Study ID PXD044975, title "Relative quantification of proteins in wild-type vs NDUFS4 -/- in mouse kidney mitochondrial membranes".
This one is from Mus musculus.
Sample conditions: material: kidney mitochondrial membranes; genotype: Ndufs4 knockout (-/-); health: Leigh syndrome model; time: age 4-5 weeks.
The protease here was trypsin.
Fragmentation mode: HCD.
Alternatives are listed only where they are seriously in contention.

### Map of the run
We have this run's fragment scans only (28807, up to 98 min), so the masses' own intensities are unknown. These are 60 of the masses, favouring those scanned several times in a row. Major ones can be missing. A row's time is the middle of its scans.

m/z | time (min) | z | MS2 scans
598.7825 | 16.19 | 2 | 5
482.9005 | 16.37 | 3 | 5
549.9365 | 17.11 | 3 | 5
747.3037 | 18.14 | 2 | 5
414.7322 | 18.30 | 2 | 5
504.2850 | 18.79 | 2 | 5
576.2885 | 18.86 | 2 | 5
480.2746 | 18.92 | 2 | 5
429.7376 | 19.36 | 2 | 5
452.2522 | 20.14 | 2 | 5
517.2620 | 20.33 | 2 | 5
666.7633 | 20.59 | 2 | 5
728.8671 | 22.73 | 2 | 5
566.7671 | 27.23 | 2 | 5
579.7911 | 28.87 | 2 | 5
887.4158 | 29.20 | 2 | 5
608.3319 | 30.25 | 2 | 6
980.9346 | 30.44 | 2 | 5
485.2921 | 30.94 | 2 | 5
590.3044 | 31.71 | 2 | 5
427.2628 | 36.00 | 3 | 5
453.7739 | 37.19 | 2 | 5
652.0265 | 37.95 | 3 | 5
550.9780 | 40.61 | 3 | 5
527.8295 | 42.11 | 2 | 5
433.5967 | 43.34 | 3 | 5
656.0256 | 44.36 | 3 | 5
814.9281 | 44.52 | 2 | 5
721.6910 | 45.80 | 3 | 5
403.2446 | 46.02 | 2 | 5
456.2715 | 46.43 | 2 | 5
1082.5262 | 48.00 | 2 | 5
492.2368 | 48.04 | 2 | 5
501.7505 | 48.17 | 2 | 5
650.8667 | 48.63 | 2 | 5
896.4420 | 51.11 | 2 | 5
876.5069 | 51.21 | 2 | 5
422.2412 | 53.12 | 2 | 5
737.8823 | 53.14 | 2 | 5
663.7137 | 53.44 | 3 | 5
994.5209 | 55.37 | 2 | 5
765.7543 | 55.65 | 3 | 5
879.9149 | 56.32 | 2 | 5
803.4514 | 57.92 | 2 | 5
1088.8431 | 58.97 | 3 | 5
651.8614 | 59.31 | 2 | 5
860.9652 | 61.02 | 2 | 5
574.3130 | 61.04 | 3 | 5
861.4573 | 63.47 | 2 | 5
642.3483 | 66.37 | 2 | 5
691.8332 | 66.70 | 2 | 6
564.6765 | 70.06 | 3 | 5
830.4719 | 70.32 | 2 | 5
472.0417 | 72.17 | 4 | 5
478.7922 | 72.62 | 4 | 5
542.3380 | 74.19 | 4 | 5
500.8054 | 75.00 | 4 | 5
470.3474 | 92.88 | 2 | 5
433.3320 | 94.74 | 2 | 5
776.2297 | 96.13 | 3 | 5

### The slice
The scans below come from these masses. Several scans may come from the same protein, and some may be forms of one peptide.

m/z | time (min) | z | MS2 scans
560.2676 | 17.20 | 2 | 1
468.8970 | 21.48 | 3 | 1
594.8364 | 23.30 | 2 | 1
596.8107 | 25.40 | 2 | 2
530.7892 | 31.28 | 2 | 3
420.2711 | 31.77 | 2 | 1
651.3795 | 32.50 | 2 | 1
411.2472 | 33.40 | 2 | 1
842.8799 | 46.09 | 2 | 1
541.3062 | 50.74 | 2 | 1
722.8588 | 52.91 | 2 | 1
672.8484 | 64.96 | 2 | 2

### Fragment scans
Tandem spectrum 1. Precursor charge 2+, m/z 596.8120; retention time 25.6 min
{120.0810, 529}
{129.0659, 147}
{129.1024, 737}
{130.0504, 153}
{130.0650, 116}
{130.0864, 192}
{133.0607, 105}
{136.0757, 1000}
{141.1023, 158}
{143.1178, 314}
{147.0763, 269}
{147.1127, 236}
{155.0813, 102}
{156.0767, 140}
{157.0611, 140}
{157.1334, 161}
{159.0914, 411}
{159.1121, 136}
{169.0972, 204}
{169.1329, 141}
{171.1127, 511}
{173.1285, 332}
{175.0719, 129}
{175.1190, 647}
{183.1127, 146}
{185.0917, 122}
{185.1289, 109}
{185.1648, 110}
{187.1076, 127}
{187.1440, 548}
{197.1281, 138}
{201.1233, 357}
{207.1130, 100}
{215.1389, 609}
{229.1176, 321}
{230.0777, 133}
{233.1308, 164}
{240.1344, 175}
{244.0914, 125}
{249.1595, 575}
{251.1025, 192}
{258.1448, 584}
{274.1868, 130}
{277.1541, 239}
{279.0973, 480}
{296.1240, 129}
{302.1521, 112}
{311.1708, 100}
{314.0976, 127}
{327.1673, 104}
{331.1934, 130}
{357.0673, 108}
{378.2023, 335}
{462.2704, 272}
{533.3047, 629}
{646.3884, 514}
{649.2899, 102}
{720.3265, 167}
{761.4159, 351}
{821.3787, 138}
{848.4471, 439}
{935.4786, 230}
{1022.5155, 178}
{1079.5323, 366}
Matches:
1. LGSSSDLASTVR (very high)
Explained peaks:
{120.0810, 529} = n/a
{129.0659, 147} = n/a
{129.1024, 737} = n/a
{130.0504, 153} = n/a
{130.0650, 116} = n/a
{130.0864, 192} = n/a
{133.0607, 105} = n/a
{136.0757, 1000} = n/a
{141.1023, 158} = n/a
{143.1178, 314} = a_2
{147.0763, 269} = n/a
{147.1127, 236} = n/a
{155.0813, 102} = n/a
{156.0767, 140} = n/a
{157.0611, 140} = n/a
{157.1334, 161} = n/a
{159.0914, 411} = n/a
{159.1121, 136} = n/a
{169.0972, 204} = n/a
{169.1329, 141} = n/a
{171.1127, 511} = b_2
{173.1285, 332} = n/a
{175.0719, 129} = n/a
{175.1190, 647} = y_1
{183.1127, 146} = n/a
{185.0917, 122} = n/a
{185.1289, 109} = n/a
{185.1648, 110} = n/a
{187.1076, 127} = n/a
{187.1440, 548} = n/a
{197.1281, 138} = n/a
{201.1233, 357} = n/a
{207.1130, 100} = n/a
{215.1389, 609} = n/a
{229.1176, 321} = n/a
{230.0777, 133} = n/a
{233.1308, 164} = n/a
{240.1344, 175} = b_3-H2O
{244.0914, 125} = n/a
{249.1595, 575} = n/a
{251.1025, 192} = n/a
{258.1448, 584} = b_3
{274.1868, 130} = y_2
{277.1541, 239} = n/a
{279.0973, 480} = n/a
{296.1240, 129} = n/a
{302.1521, 112} = n/a
{311.1708, 100} = n/a
{314.0976, 127} = n/a
{327.1673, 104} = b_4-H2O
{331.1934, 130} = n/a
{357.0673, 108} = n/a
{378.2023, 335} = n/a
{462.2704, 272} = y_4
{533.3047, 629} = y_5
{646.3884, 514} = y_6
{649.2899, 102} = n/a
{720.3265, 167} = n/a
{761.4159, 351} = y_7
{821.3787, 138} = n/a
{848.4471, 439} = y_8
{935.4786, 230} = y_9
{1022.5155, 178} = y_10
{1079.5323, 366} = y_11

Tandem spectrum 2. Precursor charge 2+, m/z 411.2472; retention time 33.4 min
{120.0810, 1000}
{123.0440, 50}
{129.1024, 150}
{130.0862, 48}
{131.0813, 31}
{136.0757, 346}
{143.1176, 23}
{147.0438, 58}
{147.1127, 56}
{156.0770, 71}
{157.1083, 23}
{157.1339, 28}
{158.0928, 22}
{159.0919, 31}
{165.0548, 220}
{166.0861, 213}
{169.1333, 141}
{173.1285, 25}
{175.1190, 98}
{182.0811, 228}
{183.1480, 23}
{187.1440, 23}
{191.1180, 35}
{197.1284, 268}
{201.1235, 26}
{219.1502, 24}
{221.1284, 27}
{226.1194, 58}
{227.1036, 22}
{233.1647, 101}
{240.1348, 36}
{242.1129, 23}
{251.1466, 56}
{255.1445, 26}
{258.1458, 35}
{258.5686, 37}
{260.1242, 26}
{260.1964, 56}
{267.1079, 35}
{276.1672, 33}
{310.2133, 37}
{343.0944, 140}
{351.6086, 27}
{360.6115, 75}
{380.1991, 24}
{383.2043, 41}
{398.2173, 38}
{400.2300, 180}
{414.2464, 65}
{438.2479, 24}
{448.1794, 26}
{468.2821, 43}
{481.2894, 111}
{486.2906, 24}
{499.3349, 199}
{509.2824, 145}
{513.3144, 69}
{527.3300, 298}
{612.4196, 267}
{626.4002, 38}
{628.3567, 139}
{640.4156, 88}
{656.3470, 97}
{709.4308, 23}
Matches:
1. RISGLIY (low)
Explained peaks:
{120.0810, 1000} = n/a
{123.0440, 50} = n/a
{129.1024, 150} = n/a
{130.0862, 48} = n/a
{131.0813, 31} = n/a
{136.0757, 346} = Imm-Y
{143.1176, 23} = n/a
{147.0438, 58} = n/a
{147.1127, 56} = n/a
{156.0770, 71} = n/a
{157.1083, 23} = n/a
{157.1339, 28} = n/a
{158.0928, 22} = n/a
{159.0919, 31} = n/a
{165.0548, 220} = n/a
{166.0861, 213} = n/a
{169.1333, 141} = n/a
{173.1285, 25} = n/a
{175.1190, 98} = n/a
{182.0811, 228} = y_1
{183.1480, 23} = n/a
{187.1440, 23} = n/a
{191.1180, 35} = n/a
{197.1284, 268} = n/a
{201.1235, 26} = n/a
{219.1502, 24} = n/a
{221.1284, 27} = n/a
{226.1194, 58} = n/a
{227.1036, 22} = n/a
{233.1647, 101} = n/a
{240.1348, 36} = n/a
{242.1129, 23} = n/a
{251.1466, 56} = n/a
{255.1445, 26} = n/a
{258.1458, 35} = n/a
{258.5686, 37} = n/a
{260.1242, 26} = n/a
{260.1964, 56} = n/a
{267.1079, 35} = n/a
{276.1672, 33} = n/a
{310.2133, 37} = n/a
{343.0944, 140} = n/a
{351.6086, 27} = n/a
{360.6115, 75} = n/a
{380.1991, 24} = n/a
{383.2043, 41} = n/a
{398.2173, 38} = n/a
{400.2300, 180} = n/a
{414.2464, 65} = b_4
{438.2479, 24} = n/a
{448.1794, 26} = n/a
{468.2821, 43} = n/a
{481.2894, 111} = n/a
{486.2906, 24} = n/a
{499.3349, 199} = a_5
{509.2824, 145} = n/a
{513.3144, 69} = n/a
{527.3300, 298} = b_5
{612.4196, 267} = a_6
{626.4002, 38} = n/a
{628.3567, 139} = n/a
{640.4156, 88} = b_6
{656.3470, 97} = n/a
{709.4308, 23} = n/a

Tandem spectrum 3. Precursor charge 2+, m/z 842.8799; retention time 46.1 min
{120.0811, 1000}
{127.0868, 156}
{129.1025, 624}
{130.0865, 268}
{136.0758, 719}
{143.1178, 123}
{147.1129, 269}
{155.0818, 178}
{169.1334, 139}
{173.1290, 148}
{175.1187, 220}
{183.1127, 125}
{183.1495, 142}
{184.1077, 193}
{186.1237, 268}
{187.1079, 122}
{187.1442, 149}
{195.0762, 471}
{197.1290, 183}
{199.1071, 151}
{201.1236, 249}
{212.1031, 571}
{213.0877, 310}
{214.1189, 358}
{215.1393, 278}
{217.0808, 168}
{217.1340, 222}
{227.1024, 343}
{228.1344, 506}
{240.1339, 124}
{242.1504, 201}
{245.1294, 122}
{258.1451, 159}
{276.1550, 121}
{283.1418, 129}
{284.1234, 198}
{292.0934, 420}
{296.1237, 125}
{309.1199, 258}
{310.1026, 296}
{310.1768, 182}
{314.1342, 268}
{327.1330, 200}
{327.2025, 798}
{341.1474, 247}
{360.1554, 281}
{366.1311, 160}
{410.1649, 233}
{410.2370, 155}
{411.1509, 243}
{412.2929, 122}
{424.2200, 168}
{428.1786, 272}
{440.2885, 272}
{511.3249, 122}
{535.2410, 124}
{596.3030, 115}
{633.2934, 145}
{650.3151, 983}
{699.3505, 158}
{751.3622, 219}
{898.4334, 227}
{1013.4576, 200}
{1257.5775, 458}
Matches:
1. NPDTPFDFTPENYK (very high)
Explained peaks:
{120.0811, 1000} = Imm-F
{127.0868, 156} = n/a
{129.1025, 624} = y_1-H2O
{130.0865, 268} = y_1-NH3
{136.0758, 719} = Imm-Y
{143.1178, 123} = n/a
{147.1129, 269} = y_1
{155.0818, 178} = n/a
{169.1334, 139} = n/a
{173.1290, 148} = n/a
{175.1187, 220} = n/a
{183.1127, 125} = n/a
{183.1495, 142} = n/a
{184.1077, 193} = a_2
{186.1237, 268} = n/a
{187.1079, 122} = n/a
{187.1442, 149} = n/a
{195.0762, 471} = b_2-NH3
{197.1290, 183} = n/a
{199.1071, 151} = TP internal
{201.1236, 249} = n/a
{212.1031, 571} = b_2
{213.0877, 310} = PD internal
{214.1189, 358} = n/a
{215.1393, 278} = n/a
{217.0808, 168} = DT internal
{217.1340, 222} = PF-CO internal
{227.1024, 343} = PE internal
{228.1344, 506} = n/a
{240.1339, 124} = n/a
{242.1504, 201} = n/a
{245.1294, 122} = PF internal
{258.1451, 159} = n/a
{276.1550, 121} = n/a
{283.1418, 129} = n/a
{284.1234, 198} = n/a
{292.0934, 420} = n/a
{296.1237, 125} = PDT-H2O internal
{309.1199, 258} = b_3-H2O
{310.1026, 296} = b_3-NH3
{310.1768, 182} = y_2
{314.1342, 268} = PDT internal
{327.1330, 200} = b_3
{327.2025, 798} = n/a
{341.1474, 247} = PEN internal
{360.1554, 281} = PFD internal
{366.1311, 160} = n/a
{410.1649, 233} = b_4-H2O
{410.2370, 155} = n/a
{411.1509, 243} = b_4-NH3
{412.2929, 122} = n/a
{424.2200, 168} = y_3
{428.1786, 272} = b_4
{440.2885, 272} = n/a
{511.3249, 122} = n/a
{535.2410, 124} = n/a
{596.3030, 115} = n/a
{633.2934, 145} = y_5-NH3
{650.3151, 983} = y_5
{699.3505, 158} = n/a
{751.3622, 219} = y_6
{898.4334, 227} = y_7
{1013.4576, 200} = y_8
{1257.5775, 458} = y_10

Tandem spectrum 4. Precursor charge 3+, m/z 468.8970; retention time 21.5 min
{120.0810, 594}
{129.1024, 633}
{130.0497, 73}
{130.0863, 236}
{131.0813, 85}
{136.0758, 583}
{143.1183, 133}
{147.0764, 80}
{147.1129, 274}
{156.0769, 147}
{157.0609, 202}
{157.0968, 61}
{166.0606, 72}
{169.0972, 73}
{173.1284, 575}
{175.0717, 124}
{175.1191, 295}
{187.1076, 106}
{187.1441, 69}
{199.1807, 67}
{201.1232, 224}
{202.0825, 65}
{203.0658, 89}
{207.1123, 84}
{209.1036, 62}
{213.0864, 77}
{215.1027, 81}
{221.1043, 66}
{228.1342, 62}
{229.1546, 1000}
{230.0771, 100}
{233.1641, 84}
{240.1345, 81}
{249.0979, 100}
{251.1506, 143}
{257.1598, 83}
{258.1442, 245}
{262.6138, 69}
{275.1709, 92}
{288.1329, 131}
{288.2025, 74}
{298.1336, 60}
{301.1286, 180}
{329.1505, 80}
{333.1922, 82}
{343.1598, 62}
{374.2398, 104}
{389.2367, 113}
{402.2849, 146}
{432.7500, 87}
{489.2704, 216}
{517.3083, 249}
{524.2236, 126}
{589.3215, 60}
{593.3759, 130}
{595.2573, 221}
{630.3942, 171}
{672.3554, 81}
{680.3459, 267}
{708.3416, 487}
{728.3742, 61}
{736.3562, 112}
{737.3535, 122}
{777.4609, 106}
Matches:
1. SDYHTVNVDVQK (high)
Explained peaks:
{120.0810, 594} = n/a
{129.1024, 633} = y_1-H2O
{130.0497, 73} = n/a
{130.0863, 236} = y_1-NH3
{131.0813, 85} = n/a
{136.0758, 583} = Imm-Y
{143.1183, 133} = n/a
{147.0764, 80} = n/a
{147.1129, 274} = y_1
{156.0769, 147} = n/a
{157.0609, 202} = n/a
{157.0968, 61} = n/a
{166.0606, 72} = n/a
{169.0972, 73} = n/a
{173.1284, 575} = n/a
{175.0717, 124} = a_2
{175.1191, 295} = n/a
{187.1076, 106} = n/a
{187.1441, 69} = n/a
{199.1807, 67} = n/a
{201.1232, 224} = n/a
{202.0825, 65} = n/a
{203.0658, 89} = b_2
{207.1123, 84} = n/a
{209.1036, 62} = n/a
{213.0864, 77} = n/a
{215.1027, 81} = n/a
{221.1043, 66} = n/a
{228.1342, 62} = n/a
{229.1546, 1000} = n/a
{230.0771, 100} = n/a
{233.1641, 84} = n/a
{240.1345, 81} = n/a
{249.0979, 100} = n/a
{251.1506, 143} = n/a
{257.1598, 83} = y_2-H2O
{258.1442, 245} = y_2-NH3
{262.6138, 69} = n/a
{275.1709, 92} = y_2
{288.1329, 131} = n/a
{288.2025, 74} = n/a
{298.1336, 60} = n/a
{301.1286, 180} = n/a
{329.1505, 80} = n/a
{333.1922, 82} = n/a
{343.1598, 62} = n/a
{374.2398, 104} = y_3
{389.2367, 113} = n/a
{402.2849, 146} = n/a
{432.7500, 87} = n/a
{489.2704, 216} = y_4
{517.3083, 249} = n/a
{524.2236, 126} = n/a
{589.3215, 60} = n/a
{593.3759, 130} = n/a
{595.2573, 221} = n/a
{630.3942, 171} = n/a
{672.3554, 81} = n/a
{680.3459, 267} = n/a
{708.3416, 487} = n/a
{728.3742, 61} = n/a
{736.3562, 112} = n/a
{737.3535, 122} = n/a
{777.4609, 106} = n/a

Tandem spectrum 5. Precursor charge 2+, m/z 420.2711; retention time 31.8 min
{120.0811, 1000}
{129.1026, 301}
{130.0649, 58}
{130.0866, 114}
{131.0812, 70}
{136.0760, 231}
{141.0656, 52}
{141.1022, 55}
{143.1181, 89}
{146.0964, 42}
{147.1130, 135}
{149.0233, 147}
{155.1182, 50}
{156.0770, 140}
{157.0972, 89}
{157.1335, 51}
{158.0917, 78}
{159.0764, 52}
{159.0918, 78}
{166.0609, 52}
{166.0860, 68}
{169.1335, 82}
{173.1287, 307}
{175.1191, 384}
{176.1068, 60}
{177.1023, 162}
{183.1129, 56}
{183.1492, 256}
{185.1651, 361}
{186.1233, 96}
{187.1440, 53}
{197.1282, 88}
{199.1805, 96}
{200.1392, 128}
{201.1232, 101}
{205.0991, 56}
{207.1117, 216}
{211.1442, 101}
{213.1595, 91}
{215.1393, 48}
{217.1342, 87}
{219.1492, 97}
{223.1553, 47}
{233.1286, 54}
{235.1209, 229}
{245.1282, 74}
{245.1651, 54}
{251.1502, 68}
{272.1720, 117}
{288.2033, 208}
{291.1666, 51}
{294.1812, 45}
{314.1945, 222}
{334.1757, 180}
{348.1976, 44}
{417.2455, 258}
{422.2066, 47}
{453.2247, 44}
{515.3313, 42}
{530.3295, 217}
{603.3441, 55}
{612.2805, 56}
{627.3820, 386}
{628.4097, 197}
Matches:
1. LVPLIER (moderate)
2. VIPIAAQK (very low)
Explained peaks under the best match:
{120.0811, 1000} = n/a
{129.1026, 301} = n/a
{130.0649, 58} = n/a
{130.0866, 114} = n/a
{131.0812, 70} = n/a
{136.0760, 231} = n/a
{141.0656, 52} = n/a
{141.1022, 55} = n/a
{143.1181, 89} = n/a
{146.0964, 42} = n/a
{147.1130, 135} = n/a
{149.0233, 147} = n/a
{155.1182, 50} = n/a
{156.0770, 140} = n/a
{157.0972, 89} = n/a
{157.1335, 51} = n/a
{158.0917, 78} = y_1-NH3
{159.0764, 52} = n/a
{159.0918, 78} = n/a
{166.0609, 52} = n/a
{166.0860, 68} = n/a
{169.1335, 82} = n/a
{173.1287, 307} = n/a
{175.1191, 384} = y_1
{176.1068, 60} = n/a
{177.1023, 162} = n/a
{183.1129, 56} = n/a
{183.1492, 256} = n/a
{185.1651, 361} = a_2
{186.1233, 96} = n/a
{187.1440, 53} = n/a
{197.1282, 88} = n/a
{199.1805, 96} = n/a
{200.1392, 128} = n/a
{201.1232, 101} = n/a
{205.0991, 56} = n/a
{207.1117, 216} = n/a
{211.1442, 101} = n/a
{213.1595, 91} = b_2
{215.1393, 48} = n/a
{217.1342, 87} = n/a
{219.1492, 97} = n/a
{223.1553, 47} = n/a
{233.1286, 54} = n/a
{235.1209, 229} = n/a
{245.1282, 74} = n/a
{245.1651, 54} = n/a
{251.1502, 68} = n/a
{272.1720, 117} = n/a
{288.2033, 208} = n/a
{291.1666, 51} = n/a
{294.1812, 45} = n/a
{314.1945, 222} = y_5²⁺
{334.1757, 180} = n/a
{348.1976, 44} = n/a
{417.2455, 258} = y_3
{422.2066, 47} = n/a
{453.2247, 44} = n/a
{515.3313, 42} = n/a
{530.3295, 217} = y_4
{603.3441, 55} = n/a
{612.2805, 56} = n/a
{627.3820, 386} = y_5
{628.4097, 197} = n/a

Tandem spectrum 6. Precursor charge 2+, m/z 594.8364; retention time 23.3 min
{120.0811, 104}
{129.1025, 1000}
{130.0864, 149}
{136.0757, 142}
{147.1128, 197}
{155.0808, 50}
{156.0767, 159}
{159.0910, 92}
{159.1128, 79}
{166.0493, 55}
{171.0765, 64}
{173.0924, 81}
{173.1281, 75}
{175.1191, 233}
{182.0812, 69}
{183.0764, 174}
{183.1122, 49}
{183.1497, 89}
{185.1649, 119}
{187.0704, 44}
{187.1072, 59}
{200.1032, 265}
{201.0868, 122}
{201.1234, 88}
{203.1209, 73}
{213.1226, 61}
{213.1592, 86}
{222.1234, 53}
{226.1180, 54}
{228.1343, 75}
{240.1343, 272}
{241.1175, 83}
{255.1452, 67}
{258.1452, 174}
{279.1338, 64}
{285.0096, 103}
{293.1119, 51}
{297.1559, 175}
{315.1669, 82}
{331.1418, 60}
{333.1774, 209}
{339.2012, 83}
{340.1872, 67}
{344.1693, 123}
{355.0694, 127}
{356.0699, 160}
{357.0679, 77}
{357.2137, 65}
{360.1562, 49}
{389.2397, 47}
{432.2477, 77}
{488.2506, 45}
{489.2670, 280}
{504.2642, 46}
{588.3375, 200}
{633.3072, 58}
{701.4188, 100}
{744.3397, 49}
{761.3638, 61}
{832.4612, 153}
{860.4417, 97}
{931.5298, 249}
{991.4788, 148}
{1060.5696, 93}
Matches:
1. KEVMIVGVGEK (very high)
Explained peaks:
{120.0811, 104} = n/a
{129.1025, 1000} = y_1-H2O
{130.0864, 149} = y_1-NH3
{136.0757, 142} = n/a
{147.1128, 197} = y_1
{155.0808, 50} = n/a
{156.0767, 159} = n/a
{159.0910, 92} = n/a
{159.1128, 79} = n/a
{166.0493, 55} = n/a
{171.0765, 64} = n/a
{173.0924, 81} = n/a
{173.1281, 75} = n/a
{175.1191, 233} = n/a
{182.0812, 69} = n/a
{183.0764, 174} = n/a
{183.1122, 49} = n/a
{183.1497, 89} = n/a
{185.1649, 119} = n/a
{187.0704, 44} = n/a
{187.1072, 59} = n/a
{200.1032, 265} = n/a
{201.0868, 122} = n/a
{201.1234, 88} = n/a
{203.1209, 73} = n/a
{213.1226, 61} = n/a
{213.1592, 86} = n/a
{222.1234, 53} = n/a
{226.1180, 54} = n/a
{228.1343, 75} = n/a
{240.1343, 272} = b_2-H2O
{241.1175, 83} = b_2-NH3
{255.1452, 67} = n/a
{258.1452, 174} = b_2
{279.1338, 64} = n/a
{285.0096, 103} = n/a
{293.1119, 51} = n/a
{297.1559, 175} = n/a
{315.1669, 82} = y_3-H2O
{331.1418, 60} = n/a
{333.1774, 209} = y_3
{339.2012, 83} = b_3-H2O
{340.1872, 67} = b_3-NH3
{344.1693, 123} = n/a
{355.0694, 127} = n/a
{356.0699, 160} = n/a
{357.0679, 77} = n/a
{357.2137, 65} = b_3
{360.1562, 49} = EVM internal
{389.2397, 47} = n/a
{432.2477, 77} = y_4
{488.2506, 45} = b_4
{489.2670, 280} = y_5
{504.2642, 46} = n/a
{588.3375, 200} = y_6
{633.3072, 58} = n/a
{701.4188, 100} = y_7
{744.3397, 49} = n/a
{761.3638, 61} = n/a
{832.4612, 153} = y_8
{860.4417, 97} = n/a
{931.5298, 249} = y_9
{991.4788, 148} = n/a
{1060.5696, 93} = y_10

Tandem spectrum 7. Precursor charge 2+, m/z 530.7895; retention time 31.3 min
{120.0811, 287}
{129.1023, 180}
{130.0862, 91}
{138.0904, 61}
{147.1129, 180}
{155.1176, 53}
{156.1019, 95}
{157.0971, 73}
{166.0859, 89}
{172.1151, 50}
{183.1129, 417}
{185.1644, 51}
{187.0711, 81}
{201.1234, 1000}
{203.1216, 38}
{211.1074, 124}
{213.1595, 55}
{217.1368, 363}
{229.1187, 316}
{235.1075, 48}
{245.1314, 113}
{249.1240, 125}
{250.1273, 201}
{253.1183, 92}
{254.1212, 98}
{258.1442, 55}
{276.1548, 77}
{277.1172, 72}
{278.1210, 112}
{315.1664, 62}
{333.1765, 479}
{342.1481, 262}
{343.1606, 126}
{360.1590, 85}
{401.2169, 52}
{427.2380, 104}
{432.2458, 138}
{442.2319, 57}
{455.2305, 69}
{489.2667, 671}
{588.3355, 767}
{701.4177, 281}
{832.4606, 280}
Relative to scan 6, this peptide measures about 128.09 Da lighter. Shared peaks include scan 6's y_1, y_3, y_4, y_5, y_6, y_7 and y_8. Shifted by that mass: scan 6's b_3 to 229.1187 (b_2 here), b_4 to 360.1590 (b_3 here).
Matches:
1. EVMIVGVGEK (very high)
Explained peaks:
{120.0811, 287} = n/a
{129.1023, 180} = y_1-H2O
{130.0862, 91} = y_1-NH3
{138.0904, 61} = n/a
{147.1129, 180} = y_1
{155.1176, 53} = n/a
{156.1019, 95} = n/a
{157.0971, 73} = VG internal
{166.0859, 89} = n/a
{172.1151, 50} = n/a
{183.1129, 417} = n/a
{185.1644, 51} = IV-CO internal
{187.0711, 81} = GE internal
{201.1234, 1000} = a_2
{203.1216, 38} = n/a
{211.1074, 124} = b_2-H2O
{213.1595, 55} = IV internal
{217.1368, 363} = MI-CO internal
{229.1187, 316} = b_2
{235.1075, 48} = n/a
{245.1314, 113} = MI internal
{249.1240, 125} = n/a
{250.1273, 201} = n/a
{253.1183, 92} = n/a
{254.1212, 98} = n/a
{258.1442, 55} = y_2-H2O
{276.1548, 77} = y_2
{277.1172, 72} = n/a
{278.1210, 112} = n/a
{315.1664, 62} = y_3-H2O
{333.1765, 479} = y_3
{342.1481, 262} = b_3-H2O
{343.1606, 126} = GVGE internal
{360.1590, 85} = b_3
{401.2169, 52} = n/a
{427.2380, 104} = n/a
{432.2458, 138} = y_4
{442.2319, 57} = n/a
{455.2305, 69} = b_4-H2O
{489.2667, 671} = y_5
{588.3355, 767} = y_6
{701.4177, 281} = y_7
{832.4606, 280} = y_8

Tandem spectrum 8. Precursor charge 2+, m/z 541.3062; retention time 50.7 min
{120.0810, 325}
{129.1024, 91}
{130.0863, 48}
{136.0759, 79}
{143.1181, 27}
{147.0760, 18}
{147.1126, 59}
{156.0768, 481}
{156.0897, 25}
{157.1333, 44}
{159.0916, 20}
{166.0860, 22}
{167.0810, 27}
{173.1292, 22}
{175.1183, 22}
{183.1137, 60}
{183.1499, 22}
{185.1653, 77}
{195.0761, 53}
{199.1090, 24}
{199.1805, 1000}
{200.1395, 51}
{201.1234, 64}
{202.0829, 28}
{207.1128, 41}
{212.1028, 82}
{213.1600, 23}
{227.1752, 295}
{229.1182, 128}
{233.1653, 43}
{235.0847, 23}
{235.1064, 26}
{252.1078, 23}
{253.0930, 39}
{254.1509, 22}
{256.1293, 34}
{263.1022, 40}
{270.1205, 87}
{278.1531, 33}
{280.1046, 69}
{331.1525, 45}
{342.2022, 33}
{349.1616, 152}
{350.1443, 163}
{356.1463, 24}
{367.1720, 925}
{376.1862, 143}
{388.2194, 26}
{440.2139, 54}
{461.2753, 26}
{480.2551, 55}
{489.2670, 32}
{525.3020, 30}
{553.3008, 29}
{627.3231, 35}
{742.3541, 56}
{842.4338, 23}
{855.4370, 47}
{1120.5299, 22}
Matches:
1. LIIDFIPNH (very high)
Explained peaks:
{120.0810, 325} = Imm-F
{129.1024, 91} = n/a
{130.0863, 48} = n/a
{136.0759, 79} = n/a
{143.1181, 27} = n/a
{147.0760, 18} = n/a
{147.1126, 59} = n/a
{156.0768, 481} = y_1
{156.0897, 25} = n/a
{157.1333, 44} = n/a
{159.0916, 20} = n/a
{166.0860, 22} = n/a
{167.0810, 27} = n/a
{173.1292, 22} = n/a
{175.1183, 22} = n/a
{183.1137, 60} = n/a
{183.1499, 22} = n/a
{185.1653, 77} = n/a
{195.0761, 53} = n/a
{199.1090, 24} = n/a
{199.1805, 1000} = a_2
{200.1395, 51} = n/a
{201.1234, 64} = ID-CO internal
{202.0829, 28} = n/a
{207.1128, 41} = n/a
{212.1028, 82} = PN internal
{213.1600, 23} = n/a
{227.1752, 295} = b_2
{229.1182, 128} = ID internal
{233.1653, 43} = n/a
{235.0847, 23} = n/a
{235.1064, 26} = DF-CO internal
{252.1078, 23} = y_2-H2O
{253.0930, 39} = y_2-NH3
{254.1509, 22} = n/a
{256.1293, 34} = n/a
{263.1022, 40} = DF internal
{270.1205, 87} = y_2
{278.1531, 33} = n/a
{280.1046, 69} = n/a
{331.1525, 45} = n/a
{342.2022, 33} = IID internal
{349.1616, 152} = y_3-H2O
{350.1443, 163} = y_3-NH3
{356.1463, 24} = n/a
{367.1720, 925} = y_3
{376.1862, 143} = IDF internal
{388.2194, 26} = n/a
{440.2139, 54} = n/a
{461.2753, 26} = n/a
{480.2551, 55} = y_4
{489.2670, 32} = IIDF internal
{525.3020, 30} = n/a
{553.3008, 29} = n/a
{627.3231, 35} = y_5
{742.3541, 56} = y_6
{842.4338, 23} = n/a
{855.4370, 47} = y_7
{1120.5299, 22} = n/a

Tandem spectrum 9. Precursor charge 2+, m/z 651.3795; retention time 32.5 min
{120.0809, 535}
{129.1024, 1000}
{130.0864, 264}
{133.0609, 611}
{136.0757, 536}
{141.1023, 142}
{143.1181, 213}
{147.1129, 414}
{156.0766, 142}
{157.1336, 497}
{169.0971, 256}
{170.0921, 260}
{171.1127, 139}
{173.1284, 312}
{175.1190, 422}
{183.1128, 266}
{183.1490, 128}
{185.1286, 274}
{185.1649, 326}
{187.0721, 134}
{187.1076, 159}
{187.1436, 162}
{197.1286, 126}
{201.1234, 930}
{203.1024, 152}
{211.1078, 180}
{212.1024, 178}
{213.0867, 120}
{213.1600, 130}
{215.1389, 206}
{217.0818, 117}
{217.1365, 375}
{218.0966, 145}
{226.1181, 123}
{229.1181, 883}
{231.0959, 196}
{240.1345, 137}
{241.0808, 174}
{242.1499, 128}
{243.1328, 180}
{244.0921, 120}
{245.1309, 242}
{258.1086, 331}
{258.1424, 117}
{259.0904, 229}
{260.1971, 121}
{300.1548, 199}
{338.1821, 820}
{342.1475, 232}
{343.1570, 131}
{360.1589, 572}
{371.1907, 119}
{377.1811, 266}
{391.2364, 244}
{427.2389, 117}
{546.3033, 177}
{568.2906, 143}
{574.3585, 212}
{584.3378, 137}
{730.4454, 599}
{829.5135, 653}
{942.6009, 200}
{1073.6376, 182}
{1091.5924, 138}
Compared with scan 7, the neutral mass is about 241.18 Da heavier. Recurring here: that scan's b_2, b_3 and y_1. Shifted by that mass: scan 7's y_3 to 574.3585 (y_5 here), y_5 to 730.4454 (y_7 here), y_6 to 829.5135 (y_8 here), y_7 to 942.6009 (y_9 here), y_8 to 1073.6376 (y_10 here).
Matches:
1. EVMIVGVGEKIK (very high)
Explained peaks:
{120.0809, 535} = n/a
{129.1024, 1000} = y_1-H2O
{130.0864, 264} = y_1-NH3
{133.0609, 611} = n/a
{136.0757, 536} = n/a
{141.1023, 142} = n/a
{143.1181, 213} = n/a
{147.1129, 414} = y_1
{156.0766, 142} = n/a
{157.1336, 497} = n/a
{169.0971, 256} = n/a
{170.0921, 260} = n/a
{171.1127, 139} = n/a
{173.1284, 312} = n/a
{175.1190, 422} = n/a
{183.1128, 266} = n/a
{183.1490, 128} = n/a
{185.1286, 274} = n/a
{185.1649, 326} = n/a
{187.0721, 134} = n/a
{187.1076, 159} = n/a
{187.1436, 162} = n/a
{197.1286, 126} = n/a
{201.1234, 930} = a_2
{203.1024, 152} = n/a
{211.1078, 180} = b_2-H2O
{212.1024, 178} = n/a
{213.0867, 120} = n/a
{213.1600, 130} = n/a
{215.1389, 206} = n/a
{217.0818, 117} = n/a
{217.1365, 375} = n/a
{218.0966, 145} = n/a
{226.1181, 123} = n/a
{229.1181, 883} = b_2
{231.0959, 196} = n/a
{240.1345, 137} = n/a
{241.0808, 174} = n/a
{242.1499, 128} = n/a
{243.1328, 180} = n/a
{244.0921, 120} = n/a
{245.1309, 242} = n/a
{258.1086, 331} = n/a
{258.1424, 117} = n/a
{259.0904, 229} = n/a
{260.1971, 121} = y_2
{300.1548, 199} = n/a
{338.1821, 820} = n/a
{342.1475, 232} = b_3-H2O
{343.1570, 131} = n/a
{360.1589, 572} = b_3
{371.1907, 119} = n/a
{377.1811, 266} = n/a
{391.2364, 244} = n/a
{427.2389, 117} = n/a
{546.3033, 177} = n/a
{568.2906, 143} = n/a
{574.3585, 212} = y_5
{584.3378, 137} = n/a
{730.4454, 599} = y_7
{829.5135, 653} = y_8
{942.6009, 200} = y_9
{1073.6376, 182} = y_10
{1091.5924, 138} = n/a

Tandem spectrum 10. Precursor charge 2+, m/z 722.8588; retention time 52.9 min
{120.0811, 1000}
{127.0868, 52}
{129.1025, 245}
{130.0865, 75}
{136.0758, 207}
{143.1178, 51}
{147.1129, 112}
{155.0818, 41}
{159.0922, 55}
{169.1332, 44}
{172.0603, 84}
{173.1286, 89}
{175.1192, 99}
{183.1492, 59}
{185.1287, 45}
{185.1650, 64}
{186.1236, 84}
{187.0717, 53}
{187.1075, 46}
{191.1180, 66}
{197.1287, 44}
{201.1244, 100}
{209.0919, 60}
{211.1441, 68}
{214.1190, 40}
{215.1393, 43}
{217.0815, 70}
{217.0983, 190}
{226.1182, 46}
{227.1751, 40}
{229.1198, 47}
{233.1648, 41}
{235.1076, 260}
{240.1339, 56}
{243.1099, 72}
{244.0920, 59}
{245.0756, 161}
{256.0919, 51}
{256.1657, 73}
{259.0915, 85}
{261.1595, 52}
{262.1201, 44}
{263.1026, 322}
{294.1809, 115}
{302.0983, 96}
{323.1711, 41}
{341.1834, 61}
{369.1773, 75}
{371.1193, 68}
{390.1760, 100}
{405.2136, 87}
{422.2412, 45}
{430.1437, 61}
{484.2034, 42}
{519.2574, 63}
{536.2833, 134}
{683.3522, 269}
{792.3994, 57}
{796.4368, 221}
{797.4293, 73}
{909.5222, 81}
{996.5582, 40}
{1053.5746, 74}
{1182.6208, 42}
Matches:
1. FDEGSIIFNQFK (very high)
Explained peaks:
{120.0811, 1000} = Imm-F
{127.0868, 52} = n/a
{129.1025, 245} = y_1-H2O
{130.0865, 75} = y_1-NH3
{136.0758, 207} = n/a
{143.1178, 51} = n/a
{147.1129, 112} = y_1
{155.0818, 41} = n/a
{159.0922, 55} = n/a
{169.1332, 44} = n/a
{172.0603, 84} = n/a
{173.1286, 89} = SI-CO internal
{175.1192, 99} = n/a
{183.1492, 59} = n/a
{185.1287, 45} = n/a
{185.1650, 64} = n/a
{186.1236, 84} = n/a
{187.0717, 53} = EG internal
{187.1075, 46} = n/a
{191.1180, 66} = n/a
{197.1287, 44} = n/a
{201.1244, 100} = SI internal
{209.0919, 60} = n/a
{211.1441, 68} = n/a
{214.1190, 40} = n/a
{215.1393, 43} = n/a
{217.0815, 70} = DE-CO internal
{217.0983, 190} = n/a
{226.1182, 46} = n/a
{227.1751, 40} = II internal
{229.1198, 47} = n/a
{233.1648, 41} = IF-CO internal
{235.1076, 260} = a_2
{240.1339, 56} = n/a
{243.1099, 72} = NQ internal
{244.0920, 59} = n/a
{245.0756, 161} = DE internal
{256.0919, 51} = n/a
{256.1657, 73} = n/a
{259.0915, 85} = n/a
{261.1595, 52} = IF internal
{262.1201, 44} = FN internal
{263.1026, 322} = b_2
{294.1809, 115} = y_2
{302.0983, 96} = DEG internal
{323.1711, 41} = n/a
{341.1834, 61} = n/a
{369.1773, 75} = n/a
{371.1193, 68} = n/a
{390.1760, 100} = FNQ internal
{405.2136, 87} = y_3-NH3
{422.2412, 45} = y_3
{430.1437, 61} = n/a
{484.2034, 42} = n/a
{519.2574, 63} = y_4-NH3
{536.2833, 134} = y_4
{683.3522, 269} = y_5
{792.3994, 57} = n/a
{796.4368, 221} = y_6
{797.4293, 73} = n/a
{909.5222, 81} = y_7
{996.5582, 40} = y_8
{1053.5746, 74} = y_9
{1182.6208, 42} = y_10

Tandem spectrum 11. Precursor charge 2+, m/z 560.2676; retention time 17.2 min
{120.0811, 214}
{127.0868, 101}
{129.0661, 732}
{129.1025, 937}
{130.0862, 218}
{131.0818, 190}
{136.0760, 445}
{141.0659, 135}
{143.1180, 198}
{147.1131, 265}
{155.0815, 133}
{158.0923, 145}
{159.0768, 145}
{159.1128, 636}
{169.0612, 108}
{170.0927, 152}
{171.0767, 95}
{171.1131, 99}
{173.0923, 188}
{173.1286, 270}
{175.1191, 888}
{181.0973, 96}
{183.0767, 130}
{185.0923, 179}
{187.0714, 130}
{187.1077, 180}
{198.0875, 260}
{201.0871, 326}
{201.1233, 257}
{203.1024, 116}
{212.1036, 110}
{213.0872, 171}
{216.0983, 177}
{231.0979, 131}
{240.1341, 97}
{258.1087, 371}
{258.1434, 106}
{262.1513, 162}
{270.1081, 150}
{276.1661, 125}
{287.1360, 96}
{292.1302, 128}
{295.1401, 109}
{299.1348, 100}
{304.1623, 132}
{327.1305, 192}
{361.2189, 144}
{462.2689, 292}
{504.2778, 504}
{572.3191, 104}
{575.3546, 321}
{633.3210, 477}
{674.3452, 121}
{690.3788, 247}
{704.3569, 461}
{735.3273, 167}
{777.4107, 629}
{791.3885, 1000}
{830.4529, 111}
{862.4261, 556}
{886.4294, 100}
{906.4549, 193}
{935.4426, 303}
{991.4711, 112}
Matches:
1. GAEASAESIER (very high)
Explained peaks:
{120.0811, 214} = n/a
{127.0868, 101} = n/a
{129.0661, 732} = b_2
{129.1025, 937} = n/a
{130.0862, 218} = n/a
{131.0818, 190} = n/a
{136.0760, 445} = n/a
{141.0659, 135} = n/a
{143.1180, 198} = n/a
{147.1131, 265} = n/a
{155.0815, 133} = n/a
{158.0923, 145} = y_1-NH3
{159.0768, 145} = n/a
{159.1128, 636} = n/a
{169.0612, 108} = n/a
{170.0927, 152} = n/a
{171.0767, 95} = n/a
{171.1131, 99} = n/a
{173.0923, 188} = n/a
{173.1286, 270} = n/a
{175.1191, 888} = y_1
{181.0973, 96} = n/a
{183.0767, 130} = n/a
{185.0923, 179} = n/a
{187.0714, 130} = n/a
{187.1077, 180} = n/a
{198.0875, 260} = n/a
{201.0871, 326} = n/a
{201.1233, 257} = n/a
{203.1024, 116} = n/a
{212.1036, 110} = n/a
{213.0872, 171} = n/a
{216.0983, 177} = n/a
{231.0979, 131} = n/a
{240.1341, 97} = n/a
{258.1087, 371} = b_3
{258.1434, 106} = n/a
{262.1513, 162} = n/a
{270.1081, 150} = n/a
{276.1661, 125} = n/a
{287.1360, 96} = y_2-NH3
{292.1302, 128} = n/a
{295.1401, 109} = n/a
{299.1348, 100} = n/a
{304.1623, 132} = y_2
{327.1305, 192} = n/a
{361.2189, 144} = n/a
{462.2689, 292} = n/a
{504.2778, 504} = y_4
{572.3191, 104} = n/a
{575.3546, 321} = n/a
{633.3210, 477} = y_5
{674.3452, 121} = n/a
{690.3788, 247} = n/a
{704.3569, 461} = y_6
{735.3273, 167} = n/a
{777.4107, 629} = n/a
{791.3885, 1000} = y_7
{830.4529, 111} = n/a
{862.4261, 556} = y_8
{886.4294, 100} = n/a
{906.4549, 193} = n/a
{935.4426, 303} = n/a
{991.4711, 112} = y_9

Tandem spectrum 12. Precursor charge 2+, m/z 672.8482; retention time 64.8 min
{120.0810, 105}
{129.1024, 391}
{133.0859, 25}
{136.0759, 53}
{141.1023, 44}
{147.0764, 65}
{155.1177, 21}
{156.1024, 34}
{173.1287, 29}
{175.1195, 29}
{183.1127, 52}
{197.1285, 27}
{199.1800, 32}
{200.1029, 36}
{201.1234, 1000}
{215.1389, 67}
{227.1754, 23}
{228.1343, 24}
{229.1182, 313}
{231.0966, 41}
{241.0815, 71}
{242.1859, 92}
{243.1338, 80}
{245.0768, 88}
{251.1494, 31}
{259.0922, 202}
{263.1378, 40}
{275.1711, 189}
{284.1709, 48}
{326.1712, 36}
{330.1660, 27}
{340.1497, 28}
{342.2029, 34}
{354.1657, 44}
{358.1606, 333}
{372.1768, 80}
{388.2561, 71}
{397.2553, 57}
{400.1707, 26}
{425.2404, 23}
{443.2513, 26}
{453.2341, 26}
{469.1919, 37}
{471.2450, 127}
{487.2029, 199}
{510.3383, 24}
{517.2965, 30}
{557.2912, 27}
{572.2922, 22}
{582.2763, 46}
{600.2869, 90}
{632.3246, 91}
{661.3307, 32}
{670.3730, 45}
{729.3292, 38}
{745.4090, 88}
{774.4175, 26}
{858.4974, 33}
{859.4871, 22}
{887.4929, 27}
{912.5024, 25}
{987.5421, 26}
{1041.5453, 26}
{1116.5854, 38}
Matches:
1. DIEEIIDELKAG (very high)
Explained peaks:
{120.0810, 105} = n/a
{129.1024, 391} = n/a
{133.0859, 25} = n/a
{136.0759, 53} = n/a
{141.1023, 44} = n/a
{147.0764, 65} = y_2
{155.1177, 21} = n/a
{156.1024, 34} = n/a
{173.1287, 29} = n/a
{175.1195, 29} = n/a
{183.1127, 52} = n/a
{197.1285, 27} = n/a
{199.1800, 32} = II-CO internal
{200.1029, 36} = n/a
{201.1234, 1000} = a_2
{215.1389, 67} = IE-CO internal
{227.1754, 23} = II internal
{228.1343, 24} = n/a
{229.1182, 313} = b_2
{231.0966, 41} = EE-CO internal
{241.0815, 71} = EE-H2O internal
{242.1859, 92} = LK internal
{243.1338, 80} = IE internal
{245.0768, 88} = DE internal
{251.1494, 31} = n/a
{259.0922, 202} = EE internal
{263.1378, 40} = n/a
{275.1711, 189} = y_3
{284.1709, 48} = n/a
{326.1712, 36} = n/a
{330.1660, 27} = a_3
{340.1497, 28} = b_3-H2O
{342.2029, 34} = IID internal
{354.1657, 44} = IEE-H2O internal
{358.1606, 333} = b_3
{372.1768, 80} = IEE internal
{388.2561, 71} = y_4
{397.2553, 57} = n/a
{400.1707, 26} = n/a
{425.2404, 23} = n/a
{443.2513, 26} = n/a
{453.2341, 26} = n/a
{469.1919, 37} = b_4-H2O
{471.2450, 127} = EIID internal
{487.2029, 199} = b_4
{510.3383, 24} = n/a
{517.2965, 30} = y_5
{557.2912, 27} = n/a
{572.2922, 22} = a_5
{582.2763, 46} = b_5-H2O
{600.2869, 90} = b_5
{632.3246, 91} = y_6
{661.3307, 32} = n/a
{670.3730, 45} = n/a
{729.3292, 38} = n/a
{745.4090, 88} = y_7
{774.4175, 26} = n/a
{858.4974, 33} = y_8
{859.4871, 22} = n/a
{887.4929, 27} = n/a
{912.5024, 25} = n/a
{987.5421, 26} = y_9
{1041.5453, 26} = n/a
{1116.5854, 38} = y_10

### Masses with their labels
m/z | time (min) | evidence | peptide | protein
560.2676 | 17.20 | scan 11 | GAEASAESIER | Slc3a1
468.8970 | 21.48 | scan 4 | SDYHTVNVDVQK | Slc3a1
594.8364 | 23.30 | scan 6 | KEVMIVGVGEK | Atp5f1c
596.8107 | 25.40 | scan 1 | LGSSSDLASTVR | Ckap4
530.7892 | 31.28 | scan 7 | EVMIVGVGEK | Atp5f1c
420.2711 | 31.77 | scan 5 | LVPLIER (uncertain) | Cyfip2 (or a close relative), if the peptide is right
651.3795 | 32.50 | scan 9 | EVMIVGVGEKIK | Atp5f1c
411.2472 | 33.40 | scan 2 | RISGLIY (only a guess) | H4c1, if the peptide is right
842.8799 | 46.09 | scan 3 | NPDTPFDFTPENYK | Ndufv2
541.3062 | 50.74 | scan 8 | LIIDFIPNH | Slc3a1
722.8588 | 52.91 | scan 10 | FDEGSIIFNQFK | Atp5f1c
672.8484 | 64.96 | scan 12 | DIEEIIDELKAG | Ndufv2

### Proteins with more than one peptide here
- Scans 3 and 12: 2 peptides of NADH dehydrogenase [ubiquinone] flavoprotein 2, mitochondrial (Ndufv2, Q9D6J6). These scans cover residues 47-60 and 199-210 of its 248 residues.
- Scans 4, 8 and 11: 3 peptides of Amino acid transporter heavy chain SLC3A1 (Slc3a1, Q91WV7). These scans cover residues 206-214, 381-391 and 530-541 of its 685 residues.
- Scans 6, 7, 9 and 10: 4 peptides of ATP synthase F(1) complex subunit gamma, mitochondrial (Atp5f1c, Q91VR2). These scans cover residues 126-138 and 180-191 of its 298 residues.